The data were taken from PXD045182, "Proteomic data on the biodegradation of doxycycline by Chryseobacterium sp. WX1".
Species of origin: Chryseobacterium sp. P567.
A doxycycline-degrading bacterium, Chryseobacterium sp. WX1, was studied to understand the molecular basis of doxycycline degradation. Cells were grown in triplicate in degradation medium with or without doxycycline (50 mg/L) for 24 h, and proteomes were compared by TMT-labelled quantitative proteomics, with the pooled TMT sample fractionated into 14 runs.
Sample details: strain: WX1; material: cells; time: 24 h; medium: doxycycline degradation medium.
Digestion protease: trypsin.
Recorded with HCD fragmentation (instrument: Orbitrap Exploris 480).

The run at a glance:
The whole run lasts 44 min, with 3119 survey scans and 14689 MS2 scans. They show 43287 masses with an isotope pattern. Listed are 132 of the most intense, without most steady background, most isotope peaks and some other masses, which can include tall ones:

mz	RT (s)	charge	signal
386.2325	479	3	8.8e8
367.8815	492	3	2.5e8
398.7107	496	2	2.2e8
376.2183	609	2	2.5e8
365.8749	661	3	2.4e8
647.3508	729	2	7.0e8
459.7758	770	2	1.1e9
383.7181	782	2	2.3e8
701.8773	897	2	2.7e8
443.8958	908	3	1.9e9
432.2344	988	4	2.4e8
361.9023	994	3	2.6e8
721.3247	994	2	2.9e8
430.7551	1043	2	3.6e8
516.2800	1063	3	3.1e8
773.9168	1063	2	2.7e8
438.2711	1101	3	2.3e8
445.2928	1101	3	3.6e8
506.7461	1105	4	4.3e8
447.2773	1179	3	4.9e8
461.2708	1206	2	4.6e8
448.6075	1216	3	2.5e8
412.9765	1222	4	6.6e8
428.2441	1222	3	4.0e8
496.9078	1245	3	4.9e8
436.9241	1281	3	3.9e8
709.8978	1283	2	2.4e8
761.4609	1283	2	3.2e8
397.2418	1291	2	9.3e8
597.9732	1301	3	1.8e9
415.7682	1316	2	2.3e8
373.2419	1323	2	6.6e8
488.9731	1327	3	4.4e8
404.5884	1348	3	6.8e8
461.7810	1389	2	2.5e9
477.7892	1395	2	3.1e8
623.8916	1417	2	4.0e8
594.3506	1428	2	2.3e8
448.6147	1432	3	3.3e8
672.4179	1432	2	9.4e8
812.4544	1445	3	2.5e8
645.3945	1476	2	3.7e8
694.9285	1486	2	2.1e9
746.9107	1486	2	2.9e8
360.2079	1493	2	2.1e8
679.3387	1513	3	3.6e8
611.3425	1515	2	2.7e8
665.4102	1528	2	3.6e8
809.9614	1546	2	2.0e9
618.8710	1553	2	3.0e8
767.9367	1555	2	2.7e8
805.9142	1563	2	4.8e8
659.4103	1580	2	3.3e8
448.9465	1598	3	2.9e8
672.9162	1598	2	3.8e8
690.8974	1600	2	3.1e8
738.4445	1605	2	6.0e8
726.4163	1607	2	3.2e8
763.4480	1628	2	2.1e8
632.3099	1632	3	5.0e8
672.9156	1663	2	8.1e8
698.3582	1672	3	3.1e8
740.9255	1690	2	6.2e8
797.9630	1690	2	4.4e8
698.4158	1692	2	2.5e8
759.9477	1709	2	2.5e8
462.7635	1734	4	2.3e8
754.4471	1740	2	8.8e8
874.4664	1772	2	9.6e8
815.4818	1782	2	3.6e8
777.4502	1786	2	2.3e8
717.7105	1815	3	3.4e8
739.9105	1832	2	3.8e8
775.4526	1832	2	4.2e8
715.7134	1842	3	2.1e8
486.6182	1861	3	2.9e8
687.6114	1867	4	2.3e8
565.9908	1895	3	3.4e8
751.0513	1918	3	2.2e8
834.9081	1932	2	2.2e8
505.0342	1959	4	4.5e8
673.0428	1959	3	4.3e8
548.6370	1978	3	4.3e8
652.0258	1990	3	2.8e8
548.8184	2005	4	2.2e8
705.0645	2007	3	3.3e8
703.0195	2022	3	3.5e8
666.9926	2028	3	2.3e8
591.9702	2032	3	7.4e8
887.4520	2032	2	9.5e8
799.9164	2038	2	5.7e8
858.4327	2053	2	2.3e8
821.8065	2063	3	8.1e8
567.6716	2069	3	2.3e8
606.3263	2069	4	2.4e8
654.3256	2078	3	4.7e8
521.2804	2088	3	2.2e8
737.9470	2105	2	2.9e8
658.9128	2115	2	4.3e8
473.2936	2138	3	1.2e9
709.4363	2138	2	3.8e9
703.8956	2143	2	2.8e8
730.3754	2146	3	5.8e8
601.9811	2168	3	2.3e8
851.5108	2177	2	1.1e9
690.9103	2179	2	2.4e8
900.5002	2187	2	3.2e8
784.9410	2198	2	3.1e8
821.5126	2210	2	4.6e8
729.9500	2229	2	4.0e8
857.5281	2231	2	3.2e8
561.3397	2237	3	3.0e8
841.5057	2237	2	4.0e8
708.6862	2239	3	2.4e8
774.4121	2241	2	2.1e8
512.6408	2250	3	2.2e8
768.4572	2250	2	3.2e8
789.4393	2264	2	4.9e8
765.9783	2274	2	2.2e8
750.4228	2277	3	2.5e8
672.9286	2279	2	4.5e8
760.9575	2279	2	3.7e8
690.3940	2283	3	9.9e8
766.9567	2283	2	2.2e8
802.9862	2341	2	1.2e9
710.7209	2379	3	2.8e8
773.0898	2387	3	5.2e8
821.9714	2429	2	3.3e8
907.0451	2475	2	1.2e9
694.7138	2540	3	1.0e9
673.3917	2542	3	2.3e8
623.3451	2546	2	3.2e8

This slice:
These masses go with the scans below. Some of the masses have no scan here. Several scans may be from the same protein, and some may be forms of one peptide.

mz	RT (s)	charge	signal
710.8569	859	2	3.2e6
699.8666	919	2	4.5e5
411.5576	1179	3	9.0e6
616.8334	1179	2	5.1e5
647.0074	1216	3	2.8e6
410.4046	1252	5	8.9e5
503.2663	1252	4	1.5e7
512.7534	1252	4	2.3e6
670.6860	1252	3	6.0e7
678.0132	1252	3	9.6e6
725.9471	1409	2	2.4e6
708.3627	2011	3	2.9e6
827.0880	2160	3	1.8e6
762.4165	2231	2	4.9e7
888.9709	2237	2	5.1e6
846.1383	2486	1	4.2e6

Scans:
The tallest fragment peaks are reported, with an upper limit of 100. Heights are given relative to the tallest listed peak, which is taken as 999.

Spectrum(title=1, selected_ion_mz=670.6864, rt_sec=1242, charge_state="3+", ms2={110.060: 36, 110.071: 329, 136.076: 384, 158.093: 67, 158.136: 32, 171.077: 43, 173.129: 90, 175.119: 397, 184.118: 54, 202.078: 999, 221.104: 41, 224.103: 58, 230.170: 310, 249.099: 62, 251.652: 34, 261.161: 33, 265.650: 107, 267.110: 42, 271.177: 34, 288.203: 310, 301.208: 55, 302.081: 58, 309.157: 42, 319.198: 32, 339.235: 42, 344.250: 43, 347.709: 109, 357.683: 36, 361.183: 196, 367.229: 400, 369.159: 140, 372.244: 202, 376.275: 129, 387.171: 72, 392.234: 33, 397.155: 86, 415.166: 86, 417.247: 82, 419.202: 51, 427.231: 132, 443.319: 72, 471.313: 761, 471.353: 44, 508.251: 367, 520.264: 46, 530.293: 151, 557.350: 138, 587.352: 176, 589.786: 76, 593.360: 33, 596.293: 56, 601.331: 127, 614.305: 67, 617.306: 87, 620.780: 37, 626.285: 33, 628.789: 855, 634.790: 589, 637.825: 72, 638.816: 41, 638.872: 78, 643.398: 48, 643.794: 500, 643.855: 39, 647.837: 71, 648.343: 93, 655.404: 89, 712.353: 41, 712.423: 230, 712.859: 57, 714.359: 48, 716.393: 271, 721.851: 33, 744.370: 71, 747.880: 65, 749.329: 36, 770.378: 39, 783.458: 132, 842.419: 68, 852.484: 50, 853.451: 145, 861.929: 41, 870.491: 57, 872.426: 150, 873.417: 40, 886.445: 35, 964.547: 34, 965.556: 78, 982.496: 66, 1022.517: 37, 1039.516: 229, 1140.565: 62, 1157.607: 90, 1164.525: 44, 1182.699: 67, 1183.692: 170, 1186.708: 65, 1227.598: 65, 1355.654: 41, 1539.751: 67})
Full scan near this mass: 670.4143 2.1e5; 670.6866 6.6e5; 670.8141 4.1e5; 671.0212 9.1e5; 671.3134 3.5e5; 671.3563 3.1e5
Peak assignments: y1 +R at 175.119 | y2 +L at 288.203 | y3 +E at 417.247 | y5 +AV at 587.352 | y6 +E at 716.393 | y7 +H at 853.451 | y7++ at 427.231 | y8 +E at 982.496 | y9 +G at 1039.516 | y9++ at 520.264 | y10 +T at 1140.565 | y11 +S at 1227.598 | y11++ at 614.305 | y13 +GA at 1355.654 | y14++ +S at 721.851 | y15 +P at 1539.751 | y15++ at 770.378 | b1 +(tmt)-A at 301.208 | b2 +A at 372.244 | b3 +V at 471.313 | b5 +PS at 655.404 | b6 +G at 712.423 | b7 +A at 783.458 | b8 +S at 870.491 | b11 +TGE at 1157.607 | b12++ +H at 647.837 | b13++ +E at 712.353 | b14++ +A at 747.880 | b16++ +VE at 861.929 | y1-NH3 at 158.093 | y2-NH3 at 271.177 | b8-H2O at 852.484 | a2 at 344.250 | a3 at 443.319 | H immonium at 110.071 | cleaved tag at 230.170 | b12++ isotope at 648.343 | b13++ isotope at 712.859
Candidate peptides:
1) (tmt)-AAVPSGASTGEHEAVELR, probability 0.99
Source protein: Enolase (eno, A0A411DND6, Chryseobacterium indologenes)

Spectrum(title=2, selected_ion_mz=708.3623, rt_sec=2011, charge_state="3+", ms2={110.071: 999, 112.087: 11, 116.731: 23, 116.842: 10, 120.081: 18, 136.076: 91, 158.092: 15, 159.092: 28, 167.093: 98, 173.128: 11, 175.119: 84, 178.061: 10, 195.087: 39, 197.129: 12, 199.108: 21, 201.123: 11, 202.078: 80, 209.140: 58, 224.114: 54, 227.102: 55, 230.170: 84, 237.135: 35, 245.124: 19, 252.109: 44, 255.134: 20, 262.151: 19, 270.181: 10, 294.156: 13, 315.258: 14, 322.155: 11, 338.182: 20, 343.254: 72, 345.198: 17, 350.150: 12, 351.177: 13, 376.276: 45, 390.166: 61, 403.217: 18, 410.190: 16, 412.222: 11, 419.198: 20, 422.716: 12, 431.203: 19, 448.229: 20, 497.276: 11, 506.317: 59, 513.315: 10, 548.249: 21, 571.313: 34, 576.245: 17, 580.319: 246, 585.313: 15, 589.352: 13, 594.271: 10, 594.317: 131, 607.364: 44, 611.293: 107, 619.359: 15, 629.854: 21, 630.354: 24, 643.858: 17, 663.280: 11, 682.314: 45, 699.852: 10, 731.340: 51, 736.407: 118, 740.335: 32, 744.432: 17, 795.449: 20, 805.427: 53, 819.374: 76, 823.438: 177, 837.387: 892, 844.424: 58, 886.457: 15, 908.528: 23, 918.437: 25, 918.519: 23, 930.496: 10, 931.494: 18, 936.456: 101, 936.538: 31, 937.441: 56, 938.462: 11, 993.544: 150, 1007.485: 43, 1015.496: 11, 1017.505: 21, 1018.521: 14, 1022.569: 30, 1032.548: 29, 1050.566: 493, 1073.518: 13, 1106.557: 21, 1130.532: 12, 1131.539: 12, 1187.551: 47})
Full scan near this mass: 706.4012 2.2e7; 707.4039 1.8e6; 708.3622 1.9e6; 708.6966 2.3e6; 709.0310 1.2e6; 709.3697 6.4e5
Peak assignments: y1 +R at 175.119 | y2 +S at 262.151 | y3 +W at 448.229 | y4 +Y at 611.293 | y5 +E at 740.335 | y6 +P at 837.387 | y6++ at 419.198 | y7 +V at 936.456 | y8 +H at 1073.518 | y9 +G at 1130.532 | y10 +G at 1187.551 | b1 +(tmt)-L at 343.254 | b2 +Y at 506.317 | b3 +T at 607.364 | b4 +E at 736.407 | b5 +S at 823.438 | b7 +LG at 993.544 | b8 +G at 1050.566 | b9++ +H at 594.317 | y1-NH3 at 158.092 | y2-NH3 at 245.124 | y3-NH3 at 431.203 | y4-NH3 at 594.271 | y6-H2O at 819.374 | y6-H2O++ at 410.190 | b3-H2O at 589.352 | b5-H2O at 805.427 | b6-H2O at 918.519 | b8-H2O at 1032.548 | b9-H2O++ at 585.313 | a1 at 315.258 | a5 at 795.449 | a8 at 1022.569 | int GH-CO at 167.093 | int SL-CO at 173.128 | int GH at 195.087 | int VP at 197.129 | int PE-CO at 199.108 | int SL at 201.123 | int HV-CO at 209.140 | int PE at 227.102 | int HV at 237.135 | int GGH at 252.109 | int GHV at 294.156 | int YW-CO at 322.155 | int YW at 350.150 | int GGHV at 351.177 | int PEY at 390.166 | int PEYW at 576.245 | int PEYWS at 663.280 | H immonium at 110.071 | R-NH3 immonium at 112.087 | Y immonium at 136.076 | W immonium at 159.092 | cleaved tag at 230.170 | y9 isotope at 1131.539
Candidate peptides:
1) (tmt)-LYTESLGGHVPEYWSR, probability 0.99
Source protein: Esterase family protein (EU348_10560, A0A411DMK2, Chryseobacterium indologenes)

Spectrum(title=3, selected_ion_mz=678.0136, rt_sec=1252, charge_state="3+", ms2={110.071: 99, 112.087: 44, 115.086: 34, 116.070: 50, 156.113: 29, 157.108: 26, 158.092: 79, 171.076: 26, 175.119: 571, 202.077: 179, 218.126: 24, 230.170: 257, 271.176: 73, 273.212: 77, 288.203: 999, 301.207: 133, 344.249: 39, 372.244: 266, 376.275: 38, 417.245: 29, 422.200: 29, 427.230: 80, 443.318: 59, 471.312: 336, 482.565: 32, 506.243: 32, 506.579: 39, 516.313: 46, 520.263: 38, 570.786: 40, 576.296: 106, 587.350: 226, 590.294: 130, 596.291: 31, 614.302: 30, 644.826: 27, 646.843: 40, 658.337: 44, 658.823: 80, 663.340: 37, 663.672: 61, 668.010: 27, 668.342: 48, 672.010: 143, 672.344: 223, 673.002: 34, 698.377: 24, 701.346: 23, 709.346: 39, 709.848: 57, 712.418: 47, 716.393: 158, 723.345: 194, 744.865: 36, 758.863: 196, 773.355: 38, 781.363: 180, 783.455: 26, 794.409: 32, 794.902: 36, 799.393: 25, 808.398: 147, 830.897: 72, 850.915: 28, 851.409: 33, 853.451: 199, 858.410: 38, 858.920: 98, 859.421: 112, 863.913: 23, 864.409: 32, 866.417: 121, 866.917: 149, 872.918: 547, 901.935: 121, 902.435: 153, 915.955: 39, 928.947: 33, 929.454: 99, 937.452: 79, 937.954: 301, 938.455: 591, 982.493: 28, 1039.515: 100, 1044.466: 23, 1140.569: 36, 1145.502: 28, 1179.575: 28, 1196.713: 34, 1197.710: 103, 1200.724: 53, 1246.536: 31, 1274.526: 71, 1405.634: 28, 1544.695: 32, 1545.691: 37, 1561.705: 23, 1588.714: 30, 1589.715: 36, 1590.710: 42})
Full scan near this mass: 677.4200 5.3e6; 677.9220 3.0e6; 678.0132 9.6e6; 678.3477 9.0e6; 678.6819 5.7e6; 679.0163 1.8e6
Peak assignments: -
Candidate peptides: not identified

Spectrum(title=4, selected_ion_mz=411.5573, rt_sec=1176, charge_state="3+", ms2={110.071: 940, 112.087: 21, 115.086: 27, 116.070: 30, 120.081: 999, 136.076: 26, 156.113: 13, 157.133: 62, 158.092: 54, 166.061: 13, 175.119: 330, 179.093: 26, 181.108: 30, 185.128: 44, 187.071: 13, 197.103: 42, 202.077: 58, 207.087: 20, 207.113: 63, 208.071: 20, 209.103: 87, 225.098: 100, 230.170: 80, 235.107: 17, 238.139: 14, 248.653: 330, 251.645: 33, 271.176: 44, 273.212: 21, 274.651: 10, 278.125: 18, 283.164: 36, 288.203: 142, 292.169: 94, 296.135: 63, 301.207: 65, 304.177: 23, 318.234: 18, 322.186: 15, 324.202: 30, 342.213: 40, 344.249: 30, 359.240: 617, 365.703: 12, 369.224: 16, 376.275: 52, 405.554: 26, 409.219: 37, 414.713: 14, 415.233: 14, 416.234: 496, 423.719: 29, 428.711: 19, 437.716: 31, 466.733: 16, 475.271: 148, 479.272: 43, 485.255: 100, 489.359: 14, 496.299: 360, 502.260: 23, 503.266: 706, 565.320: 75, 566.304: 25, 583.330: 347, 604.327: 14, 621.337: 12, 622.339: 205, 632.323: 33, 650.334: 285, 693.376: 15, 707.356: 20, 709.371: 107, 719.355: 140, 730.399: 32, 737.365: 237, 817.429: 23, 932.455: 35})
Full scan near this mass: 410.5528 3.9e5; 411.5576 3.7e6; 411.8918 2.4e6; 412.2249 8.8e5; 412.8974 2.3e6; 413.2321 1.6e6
Peak assignments: y1 +R at 175.119 | y2 +L at 288.203 | y3 +A at 359.240 | y4 +H at 496.299 | y4++ at 248.653 | y5 +S at 583.330 | y5++ at 292.169 | y6 +F at 730.399 | y6++ at 365.703 | y7 +S at 817.429 | y7++ at 409.219 | y8 +D at 932.455 | y8++ at 466.733 | b1 +(tmt)-A at 301.207 | b2 +D at 416.234 | b3 +S at 503.266 | b4 +F at 650.334 | b5 +S at 737.365 | b6++ +H at 437.716 | y1-NH3 at 158.092 | y2-NH3 at 271.176 | y3-NH3 at 342.213 | y4-NH3 at 479.272 | y5-H2O at 565.320 | y5-NH3 at 566.304 | y5-H2O++ at 283.164 | b3-H2O at 485.255 | b4-H2O at 632.323 | b5-H2O at 719.355 | b6-H2O++ at 428.711 | a1 at 273.212 | a3 at 475.271 | a4 at 622.339 | a5 at 709.371 | precursor-H2O+++ at 405.554 | int AL-CO at 157.133 | int HA-CO at 181.108 | int AL at 185.128 | int SH-CO at 197.103 | int SH-H2O at 207.087 | int SF-CO at 207.113 | int HA at 209.103 | int SH at 225.098 | int SF at 235.107 | int SHA-H2O at 278.125 | int SHA at 296.135 | int HAL at 322.186 | H immonium at 110.071 | R-NH3 immonium at 112.087 | F immonium at 120.081 | cleaved tag at 230.170
Candidate peptides:
1) (tmt)-ADSFSHALR, probability 0.99
Source protein: Enolase (eno, A0A411DND6, Chryseobacterium indologenes)

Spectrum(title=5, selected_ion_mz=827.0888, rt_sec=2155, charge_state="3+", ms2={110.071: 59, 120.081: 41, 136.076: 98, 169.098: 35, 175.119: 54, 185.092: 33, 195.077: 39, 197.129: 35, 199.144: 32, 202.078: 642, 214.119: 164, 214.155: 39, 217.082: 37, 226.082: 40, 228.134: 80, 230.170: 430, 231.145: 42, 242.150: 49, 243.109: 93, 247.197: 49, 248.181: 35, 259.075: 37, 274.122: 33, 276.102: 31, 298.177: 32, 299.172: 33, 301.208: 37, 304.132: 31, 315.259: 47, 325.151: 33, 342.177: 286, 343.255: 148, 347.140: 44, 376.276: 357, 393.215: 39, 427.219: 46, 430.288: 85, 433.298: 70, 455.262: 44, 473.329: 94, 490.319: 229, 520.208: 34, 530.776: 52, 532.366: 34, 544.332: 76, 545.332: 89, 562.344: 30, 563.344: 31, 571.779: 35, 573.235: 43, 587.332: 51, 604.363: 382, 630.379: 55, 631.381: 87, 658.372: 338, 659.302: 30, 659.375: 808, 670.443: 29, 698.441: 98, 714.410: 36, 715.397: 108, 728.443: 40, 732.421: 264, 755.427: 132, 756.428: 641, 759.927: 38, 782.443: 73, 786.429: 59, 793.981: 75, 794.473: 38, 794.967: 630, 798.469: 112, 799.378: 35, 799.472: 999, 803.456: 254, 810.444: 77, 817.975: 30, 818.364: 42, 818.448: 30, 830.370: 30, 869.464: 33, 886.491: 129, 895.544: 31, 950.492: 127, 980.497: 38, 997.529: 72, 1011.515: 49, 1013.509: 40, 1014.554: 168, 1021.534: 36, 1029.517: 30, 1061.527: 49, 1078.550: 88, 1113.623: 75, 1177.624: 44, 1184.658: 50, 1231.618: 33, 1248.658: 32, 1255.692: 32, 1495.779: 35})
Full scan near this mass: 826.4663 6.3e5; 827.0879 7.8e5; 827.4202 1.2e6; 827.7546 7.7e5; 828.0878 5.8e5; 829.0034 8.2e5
Peak assignments: y1 +K(tmt) at 376.276 | y2 +N at 490.319 | y3 +N at 604.363 | y4 +Q at 732.421 | y5 +A at 803.456 | y6 +M(ox) at 950.492 | y7 +Q at 1078.550 | y8 +V at 1177.624 | y9 +A at 1248.658 | b2 +VN at 214.119 | b3 +Q at 342.177 | b4 +I at 455.262 | b10 at 1029.517 | y3-NH3 at 587.332 | y4-H2O at 714.410 | y4-NH3 at 715.397 | y5-NH3 at 786.429 | y6-CH4SO at 886.491 | y7-CH4SO at 1014.554 | y7-NH3 at 1061.527 | y8-CH4SO at 1113.623 | y9-CH4SO at 1184.658 | y10-CH4SO at 1255.692 | b3-NH3 at 325.151 | b10-H2O at 1011.515 | int AAV at 242.150 | int MAA at 274.122 | int QIG at 299.172 | int TMA at 304.132 | int QM(ox)A at 347.140 | cleaved tag at 230.170
Candidate peptides:
1) VNQIGSLSETMAAVQM(ox)AQNNK(tmt), probability 0.99
Source protein: Enolase (eno, A0A411DND6, Chryseobacterium indologenes)

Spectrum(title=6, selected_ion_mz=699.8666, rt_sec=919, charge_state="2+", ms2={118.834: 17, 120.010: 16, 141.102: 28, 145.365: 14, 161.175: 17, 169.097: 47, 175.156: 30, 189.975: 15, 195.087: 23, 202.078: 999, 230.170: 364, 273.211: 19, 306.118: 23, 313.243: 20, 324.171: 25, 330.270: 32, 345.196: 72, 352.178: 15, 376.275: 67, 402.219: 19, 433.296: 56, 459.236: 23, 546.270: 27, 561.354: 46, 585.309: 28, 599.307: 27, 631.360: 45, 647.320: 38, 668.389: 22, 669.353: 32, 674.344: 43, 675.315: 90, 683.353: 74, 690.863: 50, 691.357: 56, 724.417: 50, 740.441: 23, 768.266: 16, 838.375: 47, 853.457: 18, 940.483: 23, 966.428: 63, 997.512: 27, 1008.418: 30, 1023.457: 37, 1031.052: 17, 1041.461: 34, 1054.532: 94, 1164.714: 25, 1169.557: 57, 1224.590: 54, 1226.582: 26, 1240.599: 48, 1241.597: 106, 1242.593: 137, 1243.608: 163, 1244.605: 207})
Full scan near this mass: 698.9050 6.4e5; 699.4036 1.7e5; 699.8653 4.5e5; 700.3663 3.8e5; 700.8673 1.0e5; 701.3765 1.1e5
Peak assignments: y1 +K(tmt) at 376.275 | y2 +G at 433.296 | y3 +Q at 561.354 | y4 +Y at 724.417 | y5 +E at 853.457 | y6 +S at 940.483 | y7 +G at 997.512 | y8 +G at 1054.532 | b1 +(tmt)-D at 345.196 | b2 +G at 402.219 | b3 +G at 459.236 | b4 +S at 546.270 | b5 +E at 675.315 | b6 +Y at 838.375 | b7 +Q at 966.428 | b8 +G at 1023.457 | a5 at 647.320 | precursor-H2O++ at 690.863 | precursor-NH3++ at 691.357 | cleaved tag at 230.170
Candidate peptides:
1) (tmt)-DGGSEYQGK(tmt), probability 0.99
Source protein: a variant or close relative of Enolase (eno, A0A411DND6, Chryseobacterium indologenes)

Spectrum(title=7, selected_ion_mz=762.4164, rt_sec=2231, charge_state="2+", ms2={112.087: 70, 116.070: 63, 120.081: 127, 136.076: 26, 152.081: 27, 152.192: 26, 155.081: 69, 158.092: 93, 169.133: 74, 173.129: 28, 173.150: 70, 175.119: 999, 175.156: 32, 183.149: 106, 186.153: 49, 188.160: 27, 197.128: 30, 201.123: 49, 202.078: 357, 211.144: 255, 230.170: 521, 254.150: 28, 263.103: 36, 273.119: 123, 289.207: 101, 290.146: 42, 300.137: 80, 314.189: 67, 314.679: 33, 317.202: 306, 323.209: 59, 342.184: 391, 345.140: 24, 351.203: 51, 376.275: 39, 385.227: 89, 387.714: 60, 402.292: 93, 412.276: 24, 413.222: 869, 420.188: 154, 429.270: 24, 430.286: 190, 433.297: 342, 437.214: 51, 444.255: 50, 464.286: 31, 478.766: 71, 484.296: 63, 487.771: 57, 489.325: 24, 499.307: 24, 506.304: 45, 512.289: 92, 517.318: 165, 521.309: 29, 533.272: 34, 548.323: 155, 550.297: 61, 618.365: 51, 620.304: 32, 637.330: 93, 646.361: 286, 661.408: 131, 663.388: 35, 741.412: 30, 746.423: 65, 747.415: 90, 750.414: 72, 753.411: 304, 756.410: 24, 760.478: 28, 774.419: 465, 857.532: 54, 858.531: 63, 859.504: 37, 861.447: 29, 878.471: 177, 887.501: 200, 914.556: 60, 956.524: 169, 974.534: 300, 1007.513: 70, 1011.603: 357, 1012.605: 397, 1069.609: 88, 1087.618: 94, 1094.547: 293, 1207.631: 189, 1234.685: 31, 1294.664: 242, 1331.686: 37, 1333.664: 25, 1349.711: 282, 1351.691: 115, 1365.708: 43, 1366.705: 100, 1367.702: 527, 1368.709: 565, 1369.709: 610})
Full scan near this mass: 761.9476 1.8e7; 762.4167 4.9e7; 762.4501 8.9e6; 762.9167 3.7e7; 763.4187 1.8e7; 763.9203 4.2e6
Peak assignments: y1 +R at 175.119 | y2 +D at 290.146 | y3 +F at 437.214 | y4 +L at 550.297 | y5 +S at 637.330 | y6 +L at 750.414 | y7 +Q at 878.471 | y8 +E at 1007.513 | y9 +S at 1094.547 | y10 +L at 1207.631 | b1 +(tmt)-S at 317.202 | b2 +L at 430.286 | b3 +S at 517.318 | b4 +E at 646.361 | b5 +Q at 774.419 | b6 +L at 887.501 | b7 +S at 974.534 | b8 +L at 1087.618 | b9 +F at 1234.685 | b10 +D at 1349.711 | y1-NH3 at 158.092 | y2-NH3 at 273.119 | y3-NH3 at 420.188 | y4-NH3 at 533.272 | y5-NH3 at 620.304 | y7-NH3 at 861.447 | b2-H2O at 412.276 | b3-H2O at 499.307 | b5-H2O at 756.410 | b7-H2O at 956.524 | b8-H2O at 1069.609 | a1 at 289.207 | a2 at 402.292 | a3 at 489.325 | a4 at 618.365 | a5 at 746.423 | a6 at 859.504 | precursor-H2O++ at 753.411 | int LS-CO at 173.129 | int LS at 201.123 | int FD at 263.103 | int SEQ at 345.140 | R-NH3 immonium at 112.087 | F immonium at 120.081 | cleaved tag at 230.170
Candidate peptides:
1) (tmt)-SLSEQLSLFDR, probability 0.99
Source protein: Esterase family protein (EU348_10560, A0A411DMK2, Chryseobacterium indologenes)

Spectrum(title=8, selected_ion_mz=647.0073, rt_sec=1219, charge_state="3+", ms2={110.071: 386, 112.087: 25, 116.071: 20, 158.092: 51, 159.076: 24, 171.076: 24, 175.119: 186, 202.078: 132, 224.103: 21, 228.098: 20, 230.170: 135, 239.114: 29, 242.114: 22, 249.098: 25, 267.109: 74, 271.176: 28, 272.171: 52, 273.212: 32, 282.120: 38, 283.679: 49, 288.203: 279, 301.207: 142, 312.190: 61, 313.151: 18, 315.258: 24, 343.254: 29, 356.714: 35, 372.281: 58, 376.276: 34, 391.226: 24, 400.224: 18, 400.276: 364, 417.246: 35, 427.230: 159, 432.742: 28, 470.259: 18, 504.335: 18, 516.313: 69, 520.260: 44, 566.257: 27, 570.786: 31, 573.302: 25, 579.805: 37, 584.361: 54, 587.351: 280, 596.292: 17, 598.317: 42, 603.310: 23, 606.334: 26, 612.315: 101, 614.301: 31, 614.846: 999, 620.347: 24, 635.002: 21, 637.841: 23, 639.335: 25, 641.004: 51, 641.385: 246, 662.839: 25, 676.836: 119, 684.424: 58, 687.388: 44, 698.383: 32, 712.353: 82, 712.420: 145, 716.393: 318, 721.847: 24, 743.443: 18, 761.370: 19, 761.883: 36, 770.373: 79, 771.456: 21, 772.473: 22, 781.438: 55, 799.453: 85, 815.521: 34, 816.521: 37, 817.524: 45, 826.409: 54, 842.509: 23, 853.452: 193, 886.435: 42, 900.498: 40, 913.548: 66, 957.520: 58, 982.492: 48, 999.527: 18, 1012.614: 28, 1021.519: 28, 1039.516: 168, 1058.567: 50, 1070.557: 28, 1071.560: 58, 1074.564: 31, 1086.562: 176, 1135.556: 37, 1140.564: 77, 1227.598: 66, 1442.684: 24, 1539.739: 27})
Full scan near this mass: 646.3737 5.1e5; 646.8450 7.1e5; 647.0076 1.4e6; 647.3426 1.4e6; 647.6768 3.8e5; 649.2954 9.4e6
Against scan 1, this peptide measures about 71.04 Da lighter. Recurring here: scan 1's y9, y9++, y10, y11, y11++, y14++, y15 and y15++. Moved by the same mass: that scan's b3 to 400.276 (b2 here), b5 to 584.361 (b4 here), b6 to 641.385 (b5 here), b7 to 712.420 (b6 here), b8 to 799.453 (b7 here).
Peak assignments: y1 +R at 175.119 | y2 +L at 288.203 | y3 +E at 417.246 | y4 +V at 516.313 | y5 +A at 587.351 | y6 +E at 716.393 | y7 +H at 853.452 | y7++ at 427.230 | y8 +E at 982.492 | y9 +G at 1039.516 | y9++ at 520.260 | y10 +T at 1140.564 | y10++ at 570.786 | y11 +S at 1227.598 | y11++ at 614.301 | y14 +SGA at 1442.684 | y14++ at 721.847 | y15 +P at 1539.739 | y15++ at 770.373 | b1 +(tmt)-A at 301.207 | b2 +V at 400.276 | b4 +PS at 584.361 | b5 +G at 641.385 | b6 +A at 712.420 | b7 +S at 799.453 | b8 +T at 900.498 | b9 +G at 957.520 | b10 +E at 1086.562 | b11++ +H at 612.315 | b12++ +E at 676.836 | b13++ +A at 712.353 | b14++ +V at 761.883 | b15++ +E at 826.409 | y1-NH3 at 158.092 | y2-NH3 at 271.176 | y6-H2O at 698.383 | y15-H2O++ at 761.370 | b7-H2O at 781.438 | b11-H2O++ at 603.310 | a1 at 273.212 | a2 at 372.281 | a6 at 684.424 | a7 at 771.456 | a10 at 1058.567 | precursor-H2O+++ at 641.004 | int AS at 159.076 | int PSG-H2O at 224.103 | int EH-CO at 239.114 | int PSG at 242.114 | int EH-H2O at 249.098 | int EH at 267.109 | int PSGA at 313.151 | H immonium at 110.071 | R-NH3 immonium at 112.087 | cleaved tag at 230.170
Candidate peptides:
1) (tmt)-AVPSGASTGEHEAVELR, probability 0.99
Source protein: Enolase (eno, A0A411DND6, Chryseobacterium indologenes)

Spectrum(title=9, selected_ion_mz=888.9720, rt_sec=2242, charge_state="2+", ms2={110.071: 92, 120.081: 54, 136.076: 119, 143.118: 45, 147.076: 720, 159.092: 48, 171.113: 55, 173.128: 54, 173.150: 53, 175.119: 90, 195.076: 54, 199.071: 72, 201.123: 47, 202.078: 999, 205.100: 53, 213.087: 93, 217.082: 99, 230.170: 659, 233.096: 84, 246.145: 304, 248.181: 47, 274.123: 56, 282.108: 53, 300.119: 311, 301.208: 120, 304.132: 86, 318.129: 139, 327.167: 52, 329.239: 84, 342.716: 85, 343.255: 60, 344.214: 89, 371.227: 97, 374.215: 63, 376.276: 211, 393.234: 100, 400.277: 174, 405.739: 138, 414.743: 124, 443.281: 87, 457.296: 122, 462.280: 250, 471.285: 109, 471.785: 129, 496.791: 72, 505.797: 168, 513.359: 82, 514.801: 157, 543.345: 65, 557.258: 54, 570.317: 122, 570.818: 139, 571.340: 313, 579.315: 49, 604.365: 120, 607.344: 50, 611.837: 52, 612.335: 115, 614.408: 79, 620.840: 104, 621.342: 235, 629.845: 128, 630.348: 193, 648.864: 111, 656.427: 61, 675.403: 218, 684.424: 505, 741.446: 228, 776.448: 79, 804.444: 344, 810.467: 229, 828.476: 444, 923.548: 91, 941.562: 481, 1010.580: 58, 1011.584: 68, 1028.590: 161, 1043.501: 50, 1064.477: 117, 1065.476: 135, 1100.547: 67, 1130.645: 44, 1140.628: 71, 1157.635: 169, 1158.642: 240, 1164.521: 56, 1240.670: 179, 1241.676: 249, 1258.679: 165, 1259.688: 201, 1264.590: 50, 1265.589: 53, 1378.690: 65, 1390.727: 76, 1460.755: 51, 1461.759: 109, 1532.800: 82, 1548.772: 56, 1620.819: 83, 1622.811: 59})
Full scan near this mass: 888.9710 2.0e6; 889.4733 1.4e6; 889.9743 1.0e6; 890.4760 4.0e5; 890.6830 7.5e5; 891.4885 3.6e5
Peak assignments: y1 +Q at 147.076 | y2 +V at 246.145 | b1 +(tmt)-V at 329.239 | b2 +N at 443.281 | b3 +Q at 571.340 | b4 +I at 684.424 | b5 +G at 741.446 | b6 +S at 828.476 | b7 +L at 941.562 | b8 +S at 1028.590 | b9 +E at 1157.635 | b10 +T at 1258.679 | b12 +MA at 1460.755 | b6-H2O at 810.467 | b7-H2O at 923.548 | b8-H2O at 1010.580 | b10-H2O at 1240.670 | a3 at 543.345 | a4 at 656.427 | int MAA at 274.123 | int SET-H2O at 300.119 | int TMA at 304.132 | int SET at 318.129 | int IGSL at 371.227 | cleaved tag at 230.170 | b8-H2O isotope at 1011.584 | b9 isotope at 1158.642 | b10-H2O isotope at 1241.676 | b10 isotope at 1259.688
Candidate peptides:
1) (tmt)-VNQIGSLSETMAAVQ, probability 0.99
Source protein: Enolase (eno, A0A411DND6, Chryseobacterium indologenes)

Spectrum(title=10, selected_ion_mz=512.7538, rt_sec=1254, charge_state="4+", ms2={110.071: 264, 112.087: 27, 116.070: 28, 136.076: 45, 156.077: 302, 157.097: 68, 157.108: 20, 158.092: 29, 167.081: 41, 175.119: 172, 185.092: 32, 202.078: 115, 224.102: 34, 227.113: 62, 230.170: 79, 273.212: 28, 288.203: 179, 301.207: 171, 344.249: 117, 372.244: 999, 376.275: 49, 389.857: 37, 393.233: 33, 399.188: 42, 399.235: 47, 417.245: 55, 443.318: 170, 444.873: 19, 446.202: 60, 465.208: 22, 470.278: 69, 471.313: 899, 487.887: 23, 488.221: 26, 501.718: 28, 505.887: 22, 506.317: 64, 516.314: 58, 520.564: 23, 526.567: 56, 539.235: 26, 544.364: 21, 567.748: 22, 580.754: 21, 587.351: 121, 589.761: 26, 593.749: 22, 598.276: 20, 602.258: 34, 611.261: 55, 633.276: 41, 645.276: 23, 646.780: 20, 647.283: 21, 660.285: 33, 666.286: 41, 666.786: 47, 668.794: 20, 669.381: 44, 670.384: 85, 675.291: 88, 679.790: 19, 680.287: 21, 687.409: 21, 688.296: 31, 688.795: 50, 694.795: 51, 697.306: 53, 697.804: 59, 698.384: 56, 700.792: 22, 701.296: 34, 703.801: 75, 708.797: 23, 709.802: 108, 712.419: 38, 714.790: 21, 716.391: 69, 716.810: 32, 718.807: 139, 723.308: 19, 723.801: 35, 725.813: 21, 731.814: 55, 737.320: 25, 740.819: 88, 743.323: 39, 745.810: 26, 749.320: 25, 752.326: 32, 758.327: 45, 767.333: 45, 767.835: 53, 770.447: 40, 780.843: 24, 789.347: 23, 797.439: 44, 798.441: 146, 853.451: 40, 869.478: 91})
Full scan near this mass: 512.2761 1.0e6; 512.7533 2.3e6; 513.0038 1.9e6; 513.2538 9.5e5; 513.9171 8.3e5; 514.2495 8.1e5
Compared with scan 1, the neutral mass is about 37.95 Da heavier. The peaks in common include scan 1's b3, b6, y1, y2, y3, y5, y6 and y7. Moved by the same mass, divided by the ion's charge: that scan's y9++ to 539.235, y11++ to 633.276, y14++ to 740.819, y15++ to 789.347.
Peak assignments: y1 +R at 175.119 | y2 +L at 288.203 | y3 +E at 417.245 | y4 +V at 516.314 | y5 +A at 587.351 | y6 +E at 716.391 | y7 +H at 853.451 | y9++ +GE(ca) at 539.235 | y10++ +T at 589.761 | y11++ +S at 633.276 | y12++ +A at 668.794 | y12+++ at 446.202 | y13++ +G at 697.306 | y13+++ at 465.208 | y14++ +S at 740.819 | y15++ +P at 789.347 | y15+++ at 526.567 | b1 +(tmt)-A at 301.207 | b2 +A at 372.244 | b3 +V at 471.313 | b6 +PSG at 712.419 | y1-H2O at 157.108 | y1-NH3 at 158.092 | y3-H2O at 399.235 | y6-H2O at 698.384 | y8-H2O++ at 501.718 | y10-H2O++ at 580.754 | y12-NH3++ at 660.285 | y13-H2O++ at 688.296 | y13-NH3++ at 688.795 | y14-H2O++ at 731.814 | a1 at 273.212 | a2 at 344.249 | a3 at 443.318 | int PS-CO at 157.097 | int PS-H2O at 167.081 | int PS at 185.092 | H immonium at 110.071 | R-NH3 immonium at 112.087 | cleaved tag at 230.170 | y13++ isotope at 697.804
Candidate peptides:
1) (tmt)-AAVPSGASTGEHEAVELR and a calcium ion in place of two protons (+37.947 Da), position not fixed by the fragments, probability 0.90
Source protein: Enolase (eno, A0A411DND6, Chryseobacterium indologenes)

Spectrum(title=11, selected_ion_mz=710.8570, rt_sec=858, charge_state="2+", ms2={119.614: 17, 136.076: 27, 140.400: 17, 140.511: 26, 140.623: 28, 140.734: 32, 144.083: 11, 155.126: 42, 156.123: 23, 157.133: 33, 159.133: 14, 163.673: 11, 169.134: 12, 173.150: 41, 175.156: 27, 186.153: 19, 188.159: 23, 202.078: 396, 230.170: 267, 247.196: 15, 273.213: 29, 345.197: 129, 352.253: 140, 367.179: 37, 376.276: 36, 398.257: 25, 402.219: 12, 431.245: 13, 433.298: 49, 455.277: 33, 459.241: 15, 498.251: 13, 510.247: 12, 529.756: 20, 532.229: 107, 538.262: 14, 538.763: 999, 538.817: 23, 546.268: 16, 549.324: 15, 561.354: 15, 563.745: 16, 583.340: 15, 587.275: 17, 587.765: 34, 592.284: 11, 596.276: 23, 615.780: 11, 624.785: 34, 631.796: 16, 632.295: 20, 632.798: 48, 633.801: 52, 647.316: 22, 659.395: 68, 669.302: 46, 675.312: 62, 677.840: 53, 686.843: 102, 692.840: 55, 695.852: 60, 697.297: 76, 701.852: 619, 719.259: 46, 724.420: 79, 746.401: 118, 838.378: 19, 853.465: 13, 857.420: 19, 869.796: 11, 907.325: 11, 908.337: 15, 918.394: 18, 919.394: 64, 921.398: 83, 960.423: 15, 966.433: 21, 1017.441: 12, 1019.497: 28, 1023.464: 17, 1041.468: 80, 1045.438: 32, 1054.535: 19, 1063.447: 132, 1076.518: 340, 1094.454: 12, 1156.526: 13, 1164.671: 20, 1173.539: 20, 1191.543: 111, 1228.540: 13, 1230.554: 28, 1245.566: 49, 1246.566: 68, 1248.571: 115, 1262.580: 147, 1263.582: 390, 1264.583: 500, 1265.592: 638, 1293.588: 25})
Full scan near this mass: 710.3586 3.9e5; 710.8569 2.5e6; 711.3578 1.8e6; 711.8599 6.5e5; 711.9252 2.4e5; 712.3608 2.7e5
Peak assignments: -
Candidate peptides: unknown

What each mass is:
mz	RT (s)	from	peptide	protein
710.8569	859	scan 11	unlabelled	-
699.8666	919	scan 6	(tmt)-DGGSEYQGK(tmt)	a variant or close relative of eno
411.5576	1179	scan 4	(tmt)-ADSFSHALR	eno
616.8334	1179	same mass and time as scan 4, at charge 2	(tmt)-ADSFSHALR	eno
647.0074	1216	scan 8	(tmt)-AVPSGASTGEHEAVELR	eno
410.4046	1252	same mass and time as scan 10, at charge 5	(tmt)-AAVPSGASTGEHEAVELR + a calcium ion in place of two protons (+37.947 Da) (site open)	eno
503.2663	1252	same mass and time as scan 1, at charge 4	(tmt)-AAVPSGASTGEHEAVELR	eno
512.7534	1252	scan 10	(tmt)-AAVPSGASTGEHEAVELR plus a calcium ion in place of two protons (+37.947 Da), site not determined	eno
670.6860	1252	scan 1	(tmt)-AAVPSGASTGEHEAVELR	eno
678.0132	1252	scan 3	unlabelled	-
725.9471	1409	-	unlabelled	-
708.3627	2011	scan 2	(tmt)-LYTESLGGHVPEYWSR	Esterase family protein (A0A411DMK2)
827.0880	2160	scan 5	VNQIGSLSETMAAVQM(ox)AQNNK(tmt)	eno
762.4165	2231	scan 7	(tmt)-SLSEQLSLFDR	Esterase family protein (A0A411DMK2)
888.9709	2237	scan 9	(tmt)-VNQIGSLSETMAAVQ	eno
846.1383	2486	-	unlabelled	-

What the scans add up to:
- Scans 1, 4, 5, 6, 8, 9 and 10: 6 peptides of Enolase (eno, A0A411DND6, Chryseobacterium indologenes) or of its close relatives.
- Scans 2 and 7: 2 peptides of Esterase family protein (EU348_10560, A0A411DMK2, Chryseobacterium indologenes). These scans cover residues 240-266 of its 270 residues.